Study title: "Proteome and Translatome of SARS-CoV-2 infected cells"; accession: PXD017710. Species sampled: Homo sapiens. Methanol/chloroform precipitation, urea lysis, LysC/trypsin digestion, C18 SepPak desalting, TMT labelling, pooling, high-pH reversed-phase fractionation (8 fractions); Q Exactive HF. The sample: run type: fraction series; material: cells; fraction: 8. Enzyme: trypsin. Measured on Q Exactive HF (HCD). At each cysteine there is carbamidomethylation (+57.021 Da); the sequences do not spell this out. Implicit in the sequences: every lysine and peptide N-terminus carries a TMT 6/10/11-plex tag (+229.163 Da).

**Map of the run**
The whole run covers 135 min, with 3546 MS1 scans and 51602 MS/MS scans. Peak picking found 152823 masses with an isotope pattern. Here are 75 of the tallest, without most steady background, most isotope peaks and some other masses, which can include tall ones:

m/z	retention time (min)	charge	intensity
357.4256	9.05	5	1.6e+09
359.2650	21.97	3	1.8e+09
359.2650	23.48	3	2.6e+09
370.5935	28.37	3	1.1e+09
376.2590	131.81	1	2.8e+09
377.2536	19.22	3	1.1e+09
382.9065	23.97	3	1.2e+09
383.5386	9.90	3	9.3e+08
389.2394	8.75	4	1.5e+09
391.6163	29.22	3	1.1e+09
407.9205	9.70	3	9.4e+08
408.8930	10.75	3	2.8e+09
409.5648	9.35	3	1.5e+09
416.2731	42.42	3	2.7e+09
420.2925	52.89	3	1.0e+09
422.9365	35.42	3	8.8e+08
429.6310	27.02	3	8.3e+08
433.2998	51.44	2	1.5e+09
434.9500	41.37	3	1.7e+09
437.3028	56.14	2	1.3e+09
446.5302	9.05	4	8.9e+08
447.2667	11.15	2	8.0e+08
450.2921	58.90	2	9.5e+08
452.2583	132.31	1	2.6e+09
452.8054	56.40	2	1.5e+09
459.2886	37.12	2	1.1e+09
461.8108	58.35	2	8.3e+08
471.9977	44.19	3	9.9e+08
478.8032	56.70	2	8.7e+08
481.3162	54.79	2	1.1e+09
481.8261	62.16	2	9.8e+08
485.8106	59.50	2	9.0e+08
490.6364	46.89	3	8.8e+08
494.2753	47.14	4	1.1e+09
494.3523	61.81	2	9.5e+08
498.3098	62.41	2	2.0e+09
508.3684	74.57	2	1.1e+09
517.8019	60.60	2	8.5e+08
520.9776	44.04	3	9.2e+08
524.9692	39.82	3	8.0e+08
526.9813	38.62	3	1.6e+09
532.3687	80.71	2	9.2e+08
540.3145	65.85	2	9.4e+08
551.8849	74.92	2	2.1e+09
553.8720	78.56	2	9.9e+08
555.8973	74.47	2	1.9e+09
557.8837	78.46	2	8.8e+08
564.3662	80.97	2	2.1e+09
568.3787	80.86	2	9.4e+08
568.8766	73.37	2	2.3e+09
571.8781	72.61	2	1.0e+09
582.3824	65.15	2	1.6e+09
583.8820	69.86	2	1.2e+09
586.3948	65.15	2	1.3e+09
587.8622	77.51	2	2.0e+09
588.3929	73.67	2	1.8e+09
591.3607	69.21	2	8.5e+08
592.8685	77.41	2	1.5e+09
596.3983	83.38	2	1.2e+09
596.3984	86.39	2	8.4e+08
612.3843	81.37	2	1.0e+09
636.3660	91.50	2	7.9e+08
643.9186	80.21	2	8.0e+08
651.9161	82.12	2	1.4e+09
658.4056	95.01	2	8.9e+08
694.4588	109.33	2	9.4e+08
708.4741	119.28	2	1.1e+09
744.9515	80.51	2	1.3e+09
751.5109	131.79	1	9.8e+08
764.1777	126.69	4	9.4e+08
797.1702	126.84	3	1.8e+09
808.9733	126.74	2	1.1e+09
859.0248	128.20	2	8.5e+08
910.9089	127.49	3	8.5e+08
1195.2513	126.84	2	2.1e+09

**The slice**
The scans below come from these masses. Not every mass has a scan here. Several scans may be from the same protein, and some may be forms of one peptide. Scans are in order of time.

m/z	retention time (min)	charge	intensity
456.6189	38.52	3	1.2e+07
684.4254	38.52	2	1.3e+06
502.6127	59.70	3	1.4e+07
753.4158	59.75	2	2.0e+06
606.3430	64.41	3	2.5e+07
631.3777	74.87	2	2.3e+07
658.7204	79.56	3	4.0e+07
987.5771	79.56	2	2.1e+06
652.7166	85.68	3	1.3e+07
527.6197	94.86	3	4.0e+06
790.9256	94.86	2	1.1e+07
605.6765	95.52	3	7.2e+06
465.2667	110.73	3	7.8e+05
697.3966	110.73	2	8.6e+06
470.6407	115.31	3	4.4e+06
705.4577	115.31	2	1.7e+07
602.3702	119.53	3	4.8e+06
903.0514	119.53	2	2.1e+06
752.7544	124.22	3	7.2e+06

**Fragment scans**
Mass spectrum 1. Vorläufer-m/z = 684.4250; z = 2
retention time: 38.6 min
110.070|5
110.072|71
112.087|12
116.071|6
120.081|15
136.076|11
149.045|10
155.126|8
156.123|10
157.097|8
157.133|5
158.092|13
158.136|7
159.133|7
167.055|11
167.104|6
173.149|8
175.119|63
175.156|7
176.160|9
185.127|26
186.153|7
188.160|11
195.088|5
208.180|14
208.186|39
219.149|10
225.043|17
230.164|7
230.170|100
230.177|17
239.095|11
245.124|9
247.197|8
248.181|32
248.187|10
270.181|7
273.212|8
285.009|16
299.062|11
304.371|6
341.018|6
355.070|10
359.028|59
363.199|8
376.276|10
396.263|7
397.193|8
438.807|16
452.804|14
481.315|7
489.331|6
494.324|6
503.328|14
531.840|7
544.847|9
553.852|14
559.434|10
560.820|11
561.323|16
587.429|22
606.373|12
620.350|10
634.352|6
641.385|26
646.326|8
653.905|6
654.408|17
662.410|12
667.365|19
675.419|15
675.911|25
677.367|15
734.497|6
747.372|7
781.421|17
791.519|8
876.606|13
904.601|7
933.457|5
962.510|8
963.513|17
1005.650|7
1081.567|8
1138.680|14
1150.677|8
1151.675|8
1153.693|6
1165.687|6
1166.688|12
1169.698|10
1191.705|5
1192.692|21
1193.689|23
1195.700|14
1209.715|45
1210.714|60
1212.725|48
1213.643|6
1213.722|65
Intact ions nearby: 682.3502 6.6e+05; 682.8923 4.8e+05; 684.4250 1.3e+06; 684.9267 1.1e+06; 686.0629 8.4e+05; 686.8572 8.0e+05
Plausible peptides:
  KFGLTTSR (0.99)
Peaks accounted for:
- tag ion, 230.17
- y1+, 175.12
- precursor-NH3++, 675.91
- b1+, 587.43
- y7+, 781.42
- precursor-H2O++, 675.42
- imm(F), 120.08
- b6++, 553.85
- b5++, 503.33
- b4++, 452.80
- y1-NH3+, 158.09
- a4+, 876.61
- imm(R-NH3), 112.09
- a1+, 559.43
- b6-H2O++, 544.85
- y2-NH3+, 245.12
- b3+, 791.52
- y3+, 363.20
- b4+, 904.60
- b5+, 1005.65
- b5-H2O++, 494.32
- b2+, 734.50
- y6+, 634.35

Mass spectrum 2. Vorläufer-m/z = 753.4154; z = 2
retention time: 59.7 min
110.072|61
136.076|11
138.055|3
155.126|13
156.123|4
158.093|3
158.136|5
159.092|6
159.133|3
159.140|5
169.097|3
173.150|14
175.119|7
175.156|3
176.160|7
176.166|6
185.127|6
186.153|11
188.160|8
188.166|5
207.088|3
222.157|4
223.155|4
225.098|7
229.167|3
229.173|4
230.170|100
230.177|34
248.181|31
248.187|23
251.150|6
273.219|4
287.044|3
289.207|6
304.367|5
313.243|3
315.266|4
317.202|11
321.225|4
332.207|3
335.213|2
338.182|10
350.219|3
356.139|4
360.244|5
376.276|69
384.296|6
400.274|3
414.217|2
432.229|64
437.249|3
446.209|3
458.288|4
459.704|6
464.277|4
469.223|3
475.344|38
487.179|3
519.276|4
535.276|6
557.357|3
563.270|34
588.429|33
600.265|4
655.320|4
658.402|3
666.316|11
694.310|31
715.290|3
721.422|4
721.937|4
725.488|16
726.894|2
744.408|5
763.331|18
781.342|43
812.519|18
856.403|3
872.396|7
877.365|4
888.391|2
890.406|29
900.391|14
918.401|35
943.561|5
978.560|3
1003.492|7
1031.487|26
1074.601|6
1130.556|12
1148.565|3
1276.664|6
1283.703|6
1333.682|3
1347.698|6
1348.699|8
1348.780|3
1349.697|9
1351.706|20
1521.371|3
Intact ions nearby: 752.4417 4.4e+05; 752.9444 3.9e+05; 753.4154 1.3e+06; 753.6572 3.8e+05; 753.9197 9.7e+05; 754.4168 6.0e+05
Plausible peptides:
  SDMMSHLVK (0.99)
Peaks accounted for:
- tag ion, 230.17
- y1+, 376.28
- b2+, 432.23
- imm(H), 110.07
- b5+, 781.34
- y2+, 475.34
- b6+, 918.40
- b3+, 563.27
- y3+, 588.43
- b4+, 694.31
- a6+, 890.41
- b7+, 1031.49
- y5+, 812.52
- b5-H2O+, 763.33
- y4+, 725.49
- b6-H2O+, 900.39
- b8+, 1130.56
- a4+, 666.32
- b1+, 317.20
- internal-SHL, 338.18
- a7+, 1003.49
- internal-SH, 225.10
- a3+, 535.28
- a1+, 289.21
- internal-HL, 251.15
- b6++, 459.70
- y7+, 1074.60
- y6+, 943.56
- precursor-H2O++, 744.41
- internal-MSH, 356.14
- internal-HL-CO, 223.16
- internal-HLV, 350.22
- internal-SHLV, 437.25
- internal-SH-H2O, 207.09
- internal-MSHL, 469.22
- internal-MMSH, 487.18
- b2-H2O+, 414.22

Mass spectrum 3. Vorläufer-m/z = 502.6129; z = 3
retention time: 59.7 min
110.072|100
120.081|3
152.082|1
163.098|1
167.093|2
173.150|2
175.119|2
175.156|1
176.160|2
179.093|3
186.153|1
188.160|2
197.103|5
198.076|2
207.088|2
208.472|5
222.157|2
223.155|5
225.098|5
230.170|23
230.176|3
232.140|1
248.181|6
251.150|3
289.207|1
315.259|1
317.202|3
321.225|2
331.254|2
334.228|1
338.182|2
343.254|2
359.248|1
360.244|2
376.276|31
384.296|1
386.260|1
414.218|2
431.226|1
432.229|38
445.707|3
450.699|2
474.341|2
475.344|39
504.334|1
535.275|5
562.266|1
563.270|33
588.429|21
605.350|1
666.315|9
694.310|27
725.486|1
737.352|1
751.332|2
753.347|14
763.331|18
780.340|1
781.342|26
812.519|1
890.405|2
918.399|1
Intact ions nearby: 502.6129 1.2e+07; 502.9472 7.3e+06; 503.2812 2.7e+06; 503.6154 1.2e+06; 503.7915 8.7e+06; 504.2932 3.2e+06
Same neutral mass as scan 2, in a different charge state and at about the same time. The peaks in common include that scan's b4+, b5+, b6+, y1+, y2+, y3+, y4+ and y5+.
Plausible peptides:
  SDMMSHLVK (0.99)
Peaks accounted for:
- imm(H), 110.07
- y2+, 475.34
- b2+, 432.23
- b3+, 563.27
- y1+, 376.28
- b4+, 694.31
- b5+, 781.34
- tag ion, 230.17
- y3+, 588.43
- b5-H2O+, 763.33
- a5+, 753.35
- a4+, 666.32
- a3+, 535.28
- internal-HL-CO, 223.16
- internal-SH-CO, 197.10
- internal-SH, 225.10
- internal-HL, 251.15
- b1+, 317.20
- internal-SHL, 338.18
- b6-H2O++, 450.70
- internal-SH-H2O, 207.09
- a6+, 890.41
- b2-H2O+, 414.22
- b6+, 918.40
- y1-NH3+, 359.25
- y4+, 725.49
- y5+, 812.52
- a1+, 289.21

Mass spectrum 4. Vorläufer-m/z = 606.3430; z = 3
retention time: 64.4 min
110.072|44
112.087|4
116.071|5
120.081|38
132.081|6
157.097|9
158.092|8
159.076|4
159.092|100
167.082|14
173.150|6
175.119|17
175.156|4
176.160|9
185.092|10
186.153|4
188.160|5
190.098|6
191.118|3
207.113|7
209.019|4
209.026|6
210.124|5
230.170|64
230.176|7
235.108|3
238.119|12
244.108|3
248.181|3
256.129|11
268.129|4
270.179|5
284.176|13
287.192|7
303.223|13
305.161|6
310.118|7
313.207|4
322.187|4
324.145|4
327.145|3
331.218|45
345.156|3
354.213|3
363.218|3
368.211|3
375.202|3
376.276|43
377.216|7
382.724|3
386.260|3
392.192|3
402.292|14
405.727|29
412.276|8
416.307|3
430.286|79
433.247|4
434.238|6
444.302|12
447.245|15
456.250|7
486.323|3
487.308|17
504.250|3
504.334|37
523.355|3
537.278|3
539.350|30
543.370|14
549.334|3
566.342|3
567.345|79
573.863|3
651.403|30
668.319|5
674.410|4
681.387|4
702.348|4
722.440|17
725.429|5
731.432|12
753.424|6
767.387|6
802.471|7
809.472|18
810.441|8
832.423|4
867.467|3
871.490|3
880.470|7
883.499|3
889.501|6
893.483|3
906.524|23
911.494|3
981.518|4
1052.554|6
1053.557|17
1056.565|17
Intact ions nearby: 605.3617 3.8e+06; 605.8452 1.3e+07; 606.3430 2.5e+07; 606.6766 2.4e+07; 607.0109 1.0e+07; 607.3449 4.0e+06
Plausible peptides:
  TVHWGTPSAFQK (0.99)
Peaks accounted for:
- imm(W), 159.09
- b2+, 430.29
- b3+, 567.35
- tag ion, 230.17
- b1+, 331.22
- imm(H), 110.07
- y1+, 376.28
- imm(F), 120.08
- y2+, 504.33
- y3+, 651.40
- a3+, 539.35
- b5++, 405.73
- y6+, 906.52
- y5+, 809.47
- y4+, 722.44
- y2-NH3+, 487.31
- b6-H2O++, 447.25
- internal-PS-H2O, 167.08
- a2+, 402.29
- a1+, 303.22
- b3++, 284.18
- internal-GTP-H2O, 238.12
- internal-GTP, 256.13
- internal-PS, 185.09
- internal-PS-CO, 157.10
- b5+, 810.44
- b2-H2O+, 412.28
- b4++, 377.22
- b6++, 456.25
- b4+, 753.42
- y6-NH3+, 889.50
- a4+, 725.43
- internal-HW, 324.15
- internal-GT, 159.08
- internal-WGT, 345.16
- b6+, 911.49
- internal-WGT-H2O, 327.15
- y2-H2O+, 486.32
- b4-H2O++, 368.21
- a6+, 883.50
- b3-H2O+, 549.33
- b6-H2O+, 893.48
- internal-WG, 244.11

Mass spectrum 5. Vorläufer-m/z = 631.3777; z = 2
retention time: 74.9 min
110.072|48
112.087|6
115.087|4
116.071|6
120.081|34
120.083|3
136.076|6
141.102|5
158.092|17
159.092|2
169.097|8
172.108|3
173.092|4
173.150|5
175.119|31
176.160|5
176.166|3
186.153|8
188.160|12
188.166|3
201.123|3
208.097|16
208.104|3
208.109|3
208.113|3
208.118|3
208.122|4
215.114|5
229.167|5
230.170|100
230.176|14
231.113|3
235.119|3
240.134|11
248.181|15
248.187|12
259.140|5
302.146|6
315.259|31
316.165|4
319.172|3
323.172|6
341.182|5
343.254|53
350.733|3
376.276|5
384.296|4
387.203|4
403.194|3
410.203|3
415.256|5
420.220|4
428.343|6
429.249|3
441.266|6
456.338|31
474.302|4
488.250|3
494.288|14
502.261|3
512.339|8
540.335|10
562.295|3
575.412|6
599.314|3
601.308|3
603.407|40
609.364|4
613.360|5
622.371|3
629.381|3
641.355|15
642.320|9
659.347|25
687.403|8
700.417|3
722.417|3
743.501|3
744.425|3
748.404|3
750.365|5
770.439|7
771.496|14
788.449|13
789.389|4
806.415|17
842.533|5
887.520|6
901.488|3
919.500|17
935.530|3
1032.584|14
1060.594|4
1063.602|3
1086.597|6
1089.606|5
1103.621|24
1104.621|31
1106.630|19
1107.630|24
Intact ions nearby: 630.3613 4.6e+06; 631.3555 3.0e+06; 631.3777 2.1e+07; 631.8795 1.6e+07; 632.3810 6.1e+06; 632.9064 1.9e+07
Plausible peptides:
  LIFPAATSGR (0.99)
Peaks accounted for:
- tag ion, 230.17
- b1+, 343.25
- b3+, 603.41
- imm(F), 120.08
- y1+, 175.12
- a1+, 315.26
- b2+, 456.34
- y7+, 659.35
- y1-NH3+, 158.09
- y9+, 919.50
- y8+, 806.42
- b5+, 771.50
- internal-PAA, 240.13
- y7-NH3+, 642.32
- imm(R-NH3), 112.09
- a3+, 575.41
- a2+, 428.34
- y3-NH3+, 302.15
- internal-PAAT, 341.18
- y2-NH3+, 215.11
- b6+, 842.53
- y4+, 420.22
- y8-NH3+, 789.39
- internal-FPAA, 387.20
- internal-FPA, 316.17
- y6+, 562.30
- precursor-H2O++, 622.37
- y4-NH3+, 403.19
- y9-H2O+, 901.49
- a5+, 743.50
- internal-IFPA, 429.25
- y3+, 319.17

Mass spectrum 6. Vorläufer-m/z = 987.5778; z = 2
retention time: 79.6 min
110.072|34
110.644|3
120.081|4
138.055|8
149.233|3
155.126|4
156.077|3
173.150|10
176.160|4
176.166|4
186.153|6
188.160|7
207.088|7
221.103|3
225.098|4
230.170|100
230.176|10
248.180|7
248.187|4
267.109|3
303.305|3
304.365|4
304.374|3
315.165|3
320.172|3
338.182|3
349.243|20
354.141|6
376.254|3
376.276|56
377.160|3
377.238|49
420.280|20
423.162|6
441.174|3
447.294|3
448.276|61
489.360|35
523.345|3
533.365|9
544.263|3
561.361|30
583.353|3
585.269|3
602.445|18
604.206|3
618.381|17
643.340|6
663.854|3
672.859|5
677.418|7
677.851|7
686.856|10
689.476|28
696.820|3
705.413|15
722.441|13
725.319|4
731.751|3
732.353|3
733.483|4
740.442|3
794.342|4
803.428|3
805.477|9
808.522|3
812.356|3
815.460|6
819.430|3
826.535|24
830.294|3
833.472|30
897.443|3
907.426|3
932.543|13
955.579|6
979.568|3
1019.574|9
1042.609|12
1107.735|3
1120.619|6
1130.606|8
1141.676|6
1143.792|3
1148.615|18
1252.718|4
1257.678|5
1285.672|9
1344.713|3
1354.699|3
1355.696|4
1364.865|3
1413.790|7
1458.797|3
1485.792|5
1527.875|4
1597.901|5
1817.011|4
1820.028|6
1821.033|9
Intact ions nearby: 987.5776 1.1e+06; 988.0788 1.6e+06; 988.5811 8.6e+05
Plausible peptides:
  FAIGSQVSEHSIIK (0.99)
Peaks accounted for:
- tag ion, 230.17
- b2+, 448.28
- y1+, 376.28
- b1+, 377.24
- y2+, 489.36
- imm(H), 110.07
- b3+, 561.36
- b6+, 833.47
- y4+, 689.48
- y5+, 826.54
- a1+, 349.24
- a2+, 420.28
- y3+, 602.45
- b9+, 1148.62
- b4+, 618.38
- b5+, 705.41
- b7+, 932.54
- y7+, 1042.61
- b11++, 686.86
- a3+, 533.37
- a6+, 805.48
- b10+, 1285.67
- b8+, 1019.57
- b9-H2O+, 1130.61
- y11+, 1413.79
- internal-HS-H2O, 207.09
- b11-H2O++, 677.85
- a5+, 677.42
- b10++, 643.34
- b6-H2O+, 815.46
- internal-SEH, 354.14
- y6+, 955.58
- a9+, 1120.62
- y8+, 1141.68
- a10+, 1257.68
- b12+, 1485.79
- y13+, 1597.90
- imm(F), 120.08
- internal-HS, 225.10
- b11-H2O+ iso1, 1355.70
- y9-NH3+, 1252.72
- internal-SEHS, 441.17
- internal-SQV, 315.17
- b11-H2O+, 1354.70
- internal-HSI-H2O, 320.17
- y5-H2O+, 808.52
- internal-HSI, 338.18
- internal-EH, 267.11

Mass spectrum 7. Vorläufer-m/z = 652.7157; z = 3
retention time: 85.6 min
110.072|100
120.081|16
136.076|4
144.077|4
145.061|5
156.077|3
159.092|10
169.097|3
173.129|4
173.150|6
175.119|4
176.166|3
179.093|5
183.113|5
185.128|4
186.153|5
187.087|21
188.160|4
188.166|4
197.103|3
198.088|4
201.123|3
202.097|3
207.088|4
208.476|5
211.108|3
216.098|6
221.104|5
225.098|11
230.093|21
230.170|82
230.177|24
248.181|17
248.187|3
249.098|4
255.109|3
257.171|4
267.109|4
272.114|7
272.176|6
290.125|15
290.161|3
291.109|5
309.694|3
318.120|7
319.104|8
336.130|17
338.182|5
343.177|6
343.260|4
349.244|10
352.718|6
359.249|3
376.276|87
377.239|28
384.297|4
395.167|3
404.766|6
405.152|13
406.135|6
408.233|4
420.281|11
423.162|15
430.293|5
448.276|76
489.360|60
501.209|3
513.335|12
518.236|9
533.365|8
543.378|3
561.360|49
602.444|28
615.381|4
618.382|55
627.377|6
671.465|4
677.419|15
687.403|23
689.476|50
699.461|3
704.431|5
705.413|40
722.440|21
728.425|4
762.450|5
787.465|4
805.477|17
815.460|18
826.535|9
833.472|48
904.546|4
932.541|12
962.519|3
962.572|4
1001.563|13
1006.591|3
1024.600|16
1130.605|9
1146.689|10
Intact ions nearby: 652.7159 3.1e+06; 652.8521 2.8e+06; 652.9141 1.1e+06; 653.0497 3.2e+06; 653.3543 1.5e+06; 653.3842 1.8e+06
Plausible peptides: none found

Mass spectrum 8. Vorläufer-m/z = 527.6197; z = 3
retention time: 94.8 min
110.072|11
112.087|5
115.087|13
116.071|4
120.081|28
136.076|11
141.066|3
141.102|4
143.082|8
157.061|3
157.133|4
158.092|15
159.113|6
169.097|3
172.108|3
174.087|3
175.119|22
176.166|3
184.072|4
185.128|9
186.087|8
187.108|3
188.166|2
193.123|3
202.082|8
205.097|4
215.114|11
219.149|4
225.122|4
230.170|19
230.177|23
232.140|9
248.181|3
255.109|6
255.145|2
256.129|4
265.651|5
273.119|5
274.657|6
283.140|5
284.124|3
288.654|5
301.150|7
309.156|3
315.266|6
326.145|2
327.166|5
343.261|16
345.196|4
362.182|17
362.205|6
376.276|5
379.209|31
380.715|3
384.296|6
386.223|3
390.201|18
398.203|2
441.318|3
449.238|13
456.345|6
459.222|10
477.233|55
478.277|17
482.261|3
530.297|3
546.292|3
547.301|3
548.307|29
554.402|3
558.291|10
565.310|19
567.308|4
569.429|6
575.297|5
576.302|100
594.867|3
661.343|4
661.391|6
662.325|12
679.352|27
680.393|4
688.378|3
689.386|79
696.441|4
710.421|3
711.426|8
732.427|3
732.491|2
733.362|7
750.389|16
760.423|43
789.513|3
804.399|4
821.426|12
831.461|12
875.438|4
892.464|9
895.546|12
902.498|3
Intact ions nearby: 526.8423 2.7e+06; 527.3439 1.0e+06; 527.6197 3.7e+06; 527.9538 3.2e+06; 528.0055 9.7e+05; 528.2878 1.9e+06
Plausible peptides:
  CSVLAAANSVFGR (0.99)
Peaks accounted for:
- b3+, 576.30
- b4+, 689.39
- b2+, 477.23
- b5+, 760.42
- y3+, 379.21
- a3+, 548.31
- imm(F), 120.08
- y6+, 679.35
- y1+, 175.12
- tag ion, 230.17
- y5+, 565.31
- b1+, 390.20
- y3-NH3+, 362.18
- y4+, 478.28
- y7+, 750.39
- y1-NH3+, 158.09
- internal-AA-CO, 115.09
- a2+, 449.24
- y8+, 821.43
- y6-NH3+, 662.33
- b6+, 831.46
- y2-NH3+, 215.11
- b2-H2O+, 459.22
- b3-H2O+, 558.29
- internal-LA, 185.13
- y9+, 892.46
- y2+, 232.14
- internal-NS, 202.08
- internal-AA, 143.08
- internal-AN, 186.09
- y7-NH3+, 733.36
- internal-NSV, 301.15
- internal-ANS-H2O, 255.11
- internal-SV-CO, 159.11
- a4+, 661.39
- a1+, 362.21
- internal-ANS, 273.12
- imm(R-NH3), 112.09
- internal-NSV-H2O, 283.14
- y8-NH3+, 804.40
- y6-H2O+, 661.34
- y9-NH3+, 875.44
- internal-FG, 205.10
- internal-NS-H2O, 184.07
- internal-LA-CO, 157.13
- internal-SV-H2O, 169.10
- y5-H2O+, 547.30
- internal-NS-CO, 174.09
- a5+, 732.43
- internal-SV, 187.11
- b7+, 902.50

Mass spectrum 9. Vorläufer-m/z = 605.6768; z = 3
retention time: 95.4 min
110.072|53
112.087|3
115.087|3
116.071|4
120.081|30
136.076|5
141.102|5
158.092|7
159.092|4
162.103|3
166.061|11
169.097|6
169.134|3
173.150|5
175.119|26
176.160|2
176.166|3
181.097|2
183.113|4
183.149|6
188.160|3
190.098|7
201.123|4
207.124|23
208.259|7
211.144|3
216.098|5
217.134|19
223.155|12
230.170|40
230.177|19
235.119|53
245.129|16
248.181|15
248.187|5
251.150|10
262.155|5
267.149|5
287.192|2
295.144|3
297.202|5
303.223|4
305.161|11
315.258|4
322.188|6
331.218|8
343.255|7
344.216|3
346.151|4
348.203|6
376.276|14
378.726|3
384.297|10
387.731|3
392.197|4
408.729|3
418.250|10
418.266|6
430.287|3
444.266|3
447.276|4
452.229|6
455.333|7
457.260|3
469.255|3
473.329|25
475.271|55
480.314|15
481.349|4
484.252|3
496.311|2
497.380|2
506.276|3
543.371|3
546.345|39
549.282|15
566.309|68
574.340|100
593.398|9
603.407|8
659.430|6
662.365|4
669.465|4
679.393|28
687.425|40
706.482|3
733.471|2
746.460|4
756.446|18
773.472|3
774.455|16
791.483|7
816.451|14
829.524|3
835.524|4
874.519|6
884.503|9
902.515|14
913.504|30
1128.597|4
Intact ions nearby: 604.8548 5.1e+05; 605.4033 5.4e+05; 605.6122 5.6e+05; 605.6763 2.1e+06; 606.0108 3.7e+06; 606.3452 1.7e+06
Plausible peptides:
  TSGVLSQPHLPFFR (0.99)
Peaks accounted for:
- b4+, 574.34
- y4+, 566.31
- b3+, 475.27
- imm(H), 110.07
- internal-PH, 235.12
- b5+, 687.43
- tag ion, 230.17
- a4+, 546.35
- y7+, 913.50
- imm(F), 120.08
- y5+, 679.39
- y1+, 175.12
- internal-PH-CO, 207.12
- internal-PF-CO, 217.13
- b6-H2O+, 756.45
- b6+, 774.46
- internal-PF, 245.13
- y4-NH3+, 549.28
- b7+, 902.52
- y6+, 816.45
- internal-HL-CO, 223.16
- y2-NH3+, 305.16
- internal-HL, 251.15
- b2+, 418.25
- b7-H2O+, 884.50
- b1+, 331.22
- y1-NH3+, 158.09
- y3-NH3+, 452.23
- internal-PHL, 348.20
- a7+, 874.52
- a5+, 659.43
- y2+, 322.19
- internal-LP-CO, 183.15
- internal-SQ, 216.10
- internal-FF-CO, 267.15
- a6+, 746.46
- internal-PFF, 392.20
- internal-LS, 201.12
- y5-NH3+, 662.37
- y9+, 1128.60
- a1+, 303.22
- internal-LS-H2O, 183.11
- a3+, 447.28
- y3+, 469.26
- internal-LP, 211.14
- y7++, 457.26
- y6++, 408.73
- internal-FF, 295.14
- imm(R-NH3), 112.09

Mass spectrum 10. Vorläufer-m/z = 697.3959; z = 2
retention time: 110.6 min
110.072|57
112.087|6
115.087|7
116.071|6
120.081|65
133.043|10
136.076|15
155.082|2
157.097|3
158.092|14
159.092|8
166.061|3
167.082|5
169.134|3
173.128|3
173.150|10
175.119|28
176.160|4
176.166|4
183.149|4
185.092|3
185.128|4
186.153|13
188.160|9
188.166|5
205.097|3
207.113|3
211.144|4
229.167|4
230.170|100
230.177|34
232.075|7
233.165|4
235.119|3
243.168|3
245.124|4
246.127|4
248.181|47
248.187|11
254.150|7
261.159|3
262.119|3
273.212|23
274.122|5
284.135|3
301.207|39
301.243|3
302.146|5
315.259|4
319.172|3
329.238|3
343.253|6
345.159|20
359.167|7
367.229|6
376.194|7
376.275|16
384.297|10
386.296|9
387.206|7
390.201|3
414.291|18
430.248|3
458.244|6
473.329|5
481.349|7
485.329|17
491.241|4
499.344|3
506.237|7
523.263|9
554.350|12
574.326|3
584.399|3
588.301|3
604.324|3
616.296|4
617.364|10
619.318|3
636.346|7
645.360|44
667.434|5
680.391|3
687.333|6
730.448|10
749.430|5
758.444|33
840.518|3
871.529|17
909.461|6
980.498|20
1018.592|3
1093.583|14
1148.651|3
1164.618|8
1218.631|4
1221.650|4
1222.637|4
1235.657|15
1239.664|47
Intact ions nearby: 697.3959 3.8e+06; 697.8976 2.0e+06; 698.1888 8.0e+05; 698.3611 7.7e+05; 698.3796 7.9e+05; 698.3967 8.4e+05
Plausible peptides:
  AIACLLFGGSR (0.99)
Peaks accounted for:
- tag ion, 230.17
- imm(F), 120.08
- b4+, 645.36
- b1+, 301.21
- b5+, 758.44
- y1+, 175.12
- a1+, 273.21
- y9+, 980.50
- internal-IAC, 345.16
- b2+, 414.29
- b3+, 485.33
- b6+, 871.53
- y1-NH3+, 158.09
- y10+, 1093.58
- imm(C(cam)), 133.04
- a4+, 617.36
- a5+, 730.45
- a2+, 386.30
- y5+, 523.26
- internal-CLL, 387.21
- y5-NH3+, 506.24
- y6+, 636.35
- y4+, 376.19
- y4-NH3+, 359.17
- imm(R-NH3), 112.09
- internal-IACL, 458.24
- y8+, 909.46
- y3-NH3+, 302.15
- y7+, 749.43
- y2-NH3+, 245.12
- y6-NH3+, 619.32
- b7+, 1018.59
- internal-FGG, 262.12
- y3+, 319.17

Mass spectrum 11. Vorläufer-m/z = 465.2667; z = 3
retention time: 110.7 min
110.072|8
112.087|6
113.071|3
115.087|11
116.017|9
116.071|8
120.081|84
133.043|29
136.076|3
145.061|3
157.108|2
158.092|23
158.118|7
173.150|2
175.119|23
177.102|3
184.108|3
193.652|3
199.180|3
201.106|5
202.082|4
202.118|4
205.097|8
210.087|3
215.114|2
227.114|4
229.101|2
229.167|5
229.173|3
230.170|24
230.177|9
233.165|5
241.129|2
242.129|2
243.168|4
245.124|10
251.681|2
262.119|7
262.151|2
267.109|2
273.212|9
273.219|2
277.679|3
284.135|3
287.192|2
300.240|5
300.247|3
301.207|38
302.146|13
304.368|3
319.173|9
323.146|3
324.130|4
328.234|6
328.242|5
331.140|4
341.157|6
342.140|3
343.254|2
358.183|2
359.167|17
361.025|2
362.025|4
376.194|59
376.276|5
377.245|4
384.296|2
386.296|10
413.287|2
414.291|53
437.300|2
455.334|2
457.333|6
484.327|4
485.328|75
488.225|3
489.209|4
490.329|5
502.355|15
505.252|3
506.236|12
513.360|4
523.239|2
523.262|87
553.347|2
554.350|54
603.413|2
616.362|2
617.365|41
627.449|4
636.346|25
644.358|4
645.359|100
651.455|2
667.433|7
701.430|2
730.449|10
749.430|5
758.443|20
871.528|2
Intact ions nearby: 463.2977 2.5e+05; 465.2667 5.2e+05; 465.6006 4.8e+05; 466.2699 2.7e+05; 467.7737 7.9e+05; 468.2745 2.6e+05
The same neutral mass as scan 10, at another charge and at about the same time. Shared peaks include scan 10's b5+, b6+, y1+, y3+, y4+, y5+, y6+ and y7+.
Plausible peptides:
  AIACLLFGGSR (0.99)
Peaks accounted for:
- b4+, 645.36
- y5+, 523.26
- imm(F), 120.08
- b3+, 485.33
- y4+, 376.19
- b2+, 414.29
- a4+, 617.37
- b1+, 301.21
- imm(C(cam)), 133.04
- y6+, 636.35
- tag ion, 230.17
- y1+, 175.12
- y1-NH3+, 158.09
- b5+, 758.44
- y4-NH3+, 359.17
- y3-NH3+, 302.15
- y5-NH3+, 506.24
- y2-NH3+, 245.12
- a5+, 730.45
- a2+, 386.30
- a1+, 273.21
- y3+, 319.17
- internal-FG, 205.10
- internal-FGG, 262.12
- imm(R-NH3), 112.09
- a3+, 457.33
- y7+, 749.43
- internal-GGS, 202.08
- internal-FG-CO, 177.10
- internal-GS, 145.06
- y5-H2O+, 505.25
- y4-H2O+, 358.18
- b6+, 871.53
- y2+, 262.15
- y1-H2O+, 157.11

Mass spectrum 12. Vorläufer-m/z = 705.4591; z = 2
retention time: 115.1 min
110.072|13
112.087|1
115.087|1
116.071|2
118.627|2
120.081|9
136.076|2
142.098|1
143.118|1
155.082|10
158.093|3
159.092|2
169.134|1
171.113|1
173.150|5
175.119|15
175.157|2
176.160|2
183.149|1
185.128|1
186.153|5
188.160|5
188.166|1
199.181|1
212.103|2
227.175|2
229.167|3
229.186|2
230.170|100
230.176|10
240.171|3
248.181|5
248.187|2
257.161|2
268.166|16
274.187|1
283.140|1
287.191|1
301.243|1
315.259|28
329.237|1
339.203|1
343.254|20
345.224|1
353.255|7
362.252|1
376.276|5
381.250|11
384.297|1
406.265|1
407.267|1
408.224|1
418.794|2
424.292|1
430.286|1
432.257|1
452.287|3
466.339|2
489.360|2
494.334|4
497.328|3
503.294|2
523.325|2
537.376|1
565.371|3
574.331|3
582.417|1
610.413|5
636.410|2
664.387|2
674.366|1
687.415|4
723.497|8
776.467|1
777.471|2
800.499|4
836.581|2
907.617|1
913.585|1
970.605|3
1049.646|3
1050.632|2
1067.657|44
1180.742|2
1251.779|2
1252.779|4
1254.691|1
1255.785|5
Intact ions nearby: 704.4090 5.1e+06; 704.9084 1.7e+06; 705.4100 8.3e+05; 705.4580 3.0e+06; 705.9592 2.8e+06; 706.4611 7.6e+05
Plausible peptides:
  IPGIIIAASAVR (0.99)
Peaks accounted for:
- tag ion, 230.17
- y11+, 1067.66
- a1+, 315.26
- b1+, 343.25
- internal-PGI, 268.17
- y1+, 175.12
- internal-PGII, 381.25
- b5+, 723.50
- b4+, 610.41
- internal-PGIII, 494.33
- y7+, 687.42
- y8+, 800.50
- internal-PGIIIA, 565.37
- y1-NH3+, 158.09
- y6+, 574.33
- y10+, 970.61
- b3+, 497.33
- y11-H2O+, 1049.65
- y2-NH3+, 257.16
- b6+, 836.58
- y11-NH3+, 1050.63
- y5+, 503.29
- a4+, 582.42
- y4+, 432.26
- imm(R-NH3), 112.09
- y3+, 345.22
- y9+, 913.59
- b7+, 907.62
- y2+, 274.19

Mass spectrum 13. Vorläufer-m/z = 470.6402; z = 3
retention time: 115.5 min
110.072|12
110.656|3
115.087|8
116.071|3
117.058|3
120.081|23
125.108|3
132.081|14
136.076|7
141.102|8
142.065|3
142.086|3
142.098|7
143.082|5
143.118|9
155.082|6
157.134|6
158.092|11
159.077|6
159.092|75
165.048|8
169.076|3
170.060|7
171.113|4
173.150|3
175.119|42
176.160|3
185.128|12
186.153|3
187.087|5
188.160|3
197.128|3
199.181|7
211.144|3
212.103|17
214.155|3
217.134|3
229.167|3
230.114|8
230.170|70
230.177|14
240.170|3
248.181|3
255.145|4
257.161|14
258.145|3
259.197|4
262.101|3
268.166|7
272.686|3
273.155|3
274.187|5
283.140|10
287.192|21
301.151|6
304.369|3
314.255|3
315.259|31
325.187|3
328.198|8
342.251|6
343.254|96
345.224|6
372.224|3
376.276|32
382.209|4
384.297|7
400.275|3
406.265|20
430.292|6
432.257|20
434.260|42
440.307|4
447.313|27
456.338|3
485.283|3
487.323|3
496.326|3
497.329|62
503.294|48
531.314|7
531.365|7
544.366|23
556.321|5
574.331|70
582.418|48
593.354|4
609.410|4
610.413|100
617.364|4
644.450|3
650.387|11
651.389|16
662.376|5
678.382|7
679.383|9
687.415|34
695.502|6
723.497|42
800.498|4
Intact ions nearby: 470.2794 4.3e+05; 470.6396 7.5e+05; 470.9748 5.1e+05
Same neutral mass as scan 12, at another charge and at about the same time. Shared peaks include that scan's y1+, y2+, y3+, y4+, y5+, y6+, y7+ and y8+.
Plausible peptides:
  IPGIIIAASAVR (0.99)
Peaks accounted for:
- b4+, 610.41
- b1+, 343.25
- tag ion, 230.17
- y6+, 574.33
- b3+, 497.33
- y5+, 503.29
- a4+, 582.42
- y1+, 175.12
- b5+, 723.50
- y7+, 687.42
- a1+, 315.26
- y4+, 432.26
- internal-AAS-H2O, 212.10
- y2-NH3+, 257.16
- internal-IA, 185.13
- y1-NH3+, 158.09
- internal-GI-CO, 143.12
- y3-NH3+, 328.20
- internal-AAS, 230.11
- internal-AA-CO, 115.09
- internal-PGI, 268.17
- internal-IA-CO, 157.13
- y3+, 345.22
- a5+, 695.50
- internal-AASA, 301.15
- internal-PG, 155.08
- internal-AS, 159.08
- y6-H2O+, 556.32
- internal-AA, 143.08
- y2+, 274.19
- y8+, 800.50
- internal-GI, 171.11
- b2+, 440.31
- y5-H2O+, 485.28
- internal-SAV, 258.15

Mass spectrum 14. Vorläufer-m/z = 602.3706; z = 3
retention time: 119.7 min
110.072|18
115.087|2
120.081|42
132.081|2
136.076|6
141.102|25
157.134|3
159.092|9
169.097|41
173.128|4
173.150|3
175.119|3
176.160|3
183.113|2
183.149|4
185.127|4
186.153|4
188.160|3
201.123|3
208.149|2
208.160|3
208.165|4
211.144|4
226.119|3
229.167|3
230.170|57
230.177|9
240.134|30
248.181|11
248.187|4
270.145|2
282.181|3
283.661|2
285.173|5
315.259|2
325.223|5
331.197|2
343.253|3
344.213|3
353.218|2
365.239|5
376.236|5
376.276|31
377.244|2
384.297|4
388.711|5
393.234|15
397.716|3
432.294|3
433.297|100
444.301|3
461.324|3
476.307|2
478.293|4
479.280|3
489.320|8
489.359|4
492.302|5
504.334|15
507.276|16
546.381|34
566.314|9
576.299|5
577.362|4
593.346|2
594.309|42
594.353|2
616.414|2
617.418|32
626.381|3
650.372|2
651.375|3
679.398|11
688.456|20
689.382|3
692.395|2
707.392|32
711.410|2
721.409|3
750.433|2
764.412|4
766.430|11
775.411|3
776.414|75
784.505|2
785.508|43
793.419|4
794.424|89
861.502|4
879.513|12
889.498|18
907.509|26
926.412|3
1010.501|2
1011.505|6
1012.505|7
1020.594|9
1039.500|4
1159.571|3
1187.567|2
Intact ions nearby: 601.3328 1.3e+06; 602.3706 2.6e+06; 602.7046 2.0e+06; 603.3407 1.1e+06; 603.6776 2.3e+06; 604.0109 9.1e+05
Plausible peptides:
  YNSLSILPAALGK (0.99)
Peaks accounted for:
- y2+, 433.30
- b5+, 794.42
- b5-H2O+, 776.41
- tag ion, 230.17
- y6+, 785.51
- b3+, 594.31
- internal-PA, 169.10
- y3+, 546.38
- y4+, 617.42
- b4+, 707.39
- y1+, 376.28
- internal-PAA, 240.13
- b6+, 907.51
- internal-PA-CO, 141.10
- y5+, 688.46
- b6-H2O+, 889.50
- b2+, 507.28
- b1+, 393.23
- a6+, 879.51
- a5+, 766.43
- a4+, 679.40
- b7+, 1020.59
- a3+, 566.31
- imm(Y), 136.08
- a1+, 365.24
- b3-H2O+, 576.30
- internal-LP, 211.14
- internal-SL-CO, 173.13
- internal-LP-CO, 183.15
- internal-AL, 185.13
- internal-AL-CO, 157.13
- b4-H2O+, 689.38
- internal-SL, 201.12
- internal-LPA, 282.18
- a2+, 479.28
- internal-SL-H2O, 183.11
- internal-LPAA, 353.22

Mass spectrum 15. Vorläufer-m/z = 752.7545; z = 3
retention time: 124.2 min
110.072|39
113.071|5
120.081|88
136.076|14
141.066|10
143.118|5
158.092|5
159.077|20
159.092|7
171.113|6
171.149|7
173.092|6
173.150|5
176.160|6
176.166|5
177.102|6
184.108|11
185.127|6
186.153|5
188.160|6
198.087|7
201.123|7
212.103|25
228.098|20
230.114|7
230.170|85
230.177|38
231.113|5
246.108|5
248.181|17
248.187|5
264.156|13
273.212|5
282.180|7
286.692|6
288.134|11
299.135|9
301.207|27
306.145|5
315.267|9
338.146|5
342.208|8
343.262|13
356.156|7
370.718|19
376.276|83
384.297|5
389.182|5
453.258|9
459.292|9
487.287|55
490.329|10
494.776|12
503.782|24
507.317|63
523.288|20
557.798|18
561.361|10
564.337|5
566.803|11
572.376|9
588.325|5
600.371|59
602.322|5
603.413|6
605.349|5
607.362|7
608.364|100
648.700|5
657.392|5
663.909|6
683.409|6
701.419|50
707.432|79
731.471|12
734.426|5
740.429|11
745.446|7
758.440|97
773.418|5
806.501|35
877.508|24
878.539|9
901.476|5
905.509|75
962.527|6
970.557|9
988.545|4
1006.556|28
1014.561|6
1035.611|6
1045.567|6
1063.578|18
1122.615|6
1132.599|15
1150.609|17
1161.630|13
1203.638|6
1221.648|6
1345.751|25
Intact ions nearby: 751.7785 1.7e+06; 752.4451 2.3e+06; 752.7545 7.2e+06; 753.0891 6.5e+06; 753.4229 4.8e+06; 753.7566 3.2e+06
Plausible peptides:
  AWITGFTGSAGTAVVTMK (0.99)
Peaks accounted for:
- y3+, 608.36
- b5+, 758.44
- imm(F), 120.08
- tag ion, 230.17
- y1+, 376.28
- y4+, 707.43
- b6+, 905.51
- y2+, 507.32
- b3+, 600.37
- b2+, 487.29
- b4+, 701.42
- y5+, 806.50
- b7+, 1006.56
- b1+, 301.21
- internal-AGT-H2O, 212.10
- a6+, 877.51
- internal-TGS-H2O, 228.10
- internal-TG, 159.08
- b8+, 1063.58
- b9+, 1150.61
- b9-H2O+, 1132.60
- internal-TGF-H2O, 288.13
- b5-H2O+, 740.43
- internal-TG-H2O, 141.07
- a3+, 572.38
- a2+, 459.29
- internal-VT, 201.12
- internal-AGT, 230.11
- imm(W), 159.09
- a9+, 1122.62
- b10+, 1221.65
- b8-H2O+, 1045.57
- internal-AV, 171.11
- b4-H2O+, 683.41
- internal-TA, 173.09
- y8+, 1035.61
- b10-H2O+, 1203.64
- internal-TGF, 306.15
- a1+, 273.21
- internal-TGS, 246.11
- internal-AV-CO, 143.12
- b7-H2O+, 988.55

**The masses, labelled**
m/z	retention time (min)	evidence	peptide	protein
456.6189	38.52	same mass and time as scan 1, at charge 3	KFGLTTSR	MCM5
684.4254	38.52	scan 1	KFGLTTSR	MCM5
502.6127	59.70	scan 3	SDMMSHLVK	MCM5
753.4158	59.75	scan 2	SDMMSHLVK	MCM5
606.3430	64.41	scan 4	TVHWGTPSAFQK	XPNPEP2
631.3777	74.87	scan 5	LIFPAATSGR	XPNPEP2
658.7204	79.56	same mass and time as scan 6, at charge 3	FAIGSQVSEHSIIK	MCM5
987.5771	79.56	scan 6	FAIGSQVSEHSIIK	MCM5
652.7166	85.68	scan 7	unknown	-
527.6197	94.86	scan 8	CSVLAAANSVFGR	MCM5
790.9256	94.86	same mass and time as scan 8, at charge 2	CSVLAAANSVFGR	MCM5
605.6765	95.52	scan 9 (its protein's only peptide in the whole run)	TSGVLSQPHLPFFR	MAP2K7 (rests on one peptide)
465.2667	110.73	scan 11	AIACLLFGGSR	MCM5
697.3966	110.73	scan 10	AIACLLFGGSR	MCM5
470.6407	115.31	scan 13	IPGIIIAASAVR	MCM5
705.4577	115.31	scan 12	IPGIIIAASAVR	MCM5
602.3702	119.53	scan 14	YNSLSILPAALGK	PRXL2B
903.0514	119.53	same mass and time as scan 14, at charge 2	YNSLSILPAALGK	PRXL2B
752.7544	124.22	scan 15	AWITGFTGSAGTAVVTMK	XPNPEP2

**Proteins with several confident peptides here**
- Scans 1, 2, 3, 6, 8, 10, 11, 12 and 13: 6 peptides of DNA replication licensing factor MCM5 (MCM5, P33992). These scans cover residues 142-162, 273-280, 352-362, 482-494 and 683-696 of its 734 residues.
- Scans 4, 5 and 15: 3 peptides of Xaa-Pro aminopeptidase 2 (XPNPEP2, O43895). These scans cover residues 90-107, 465-476 and 492-501 of its 674 residues.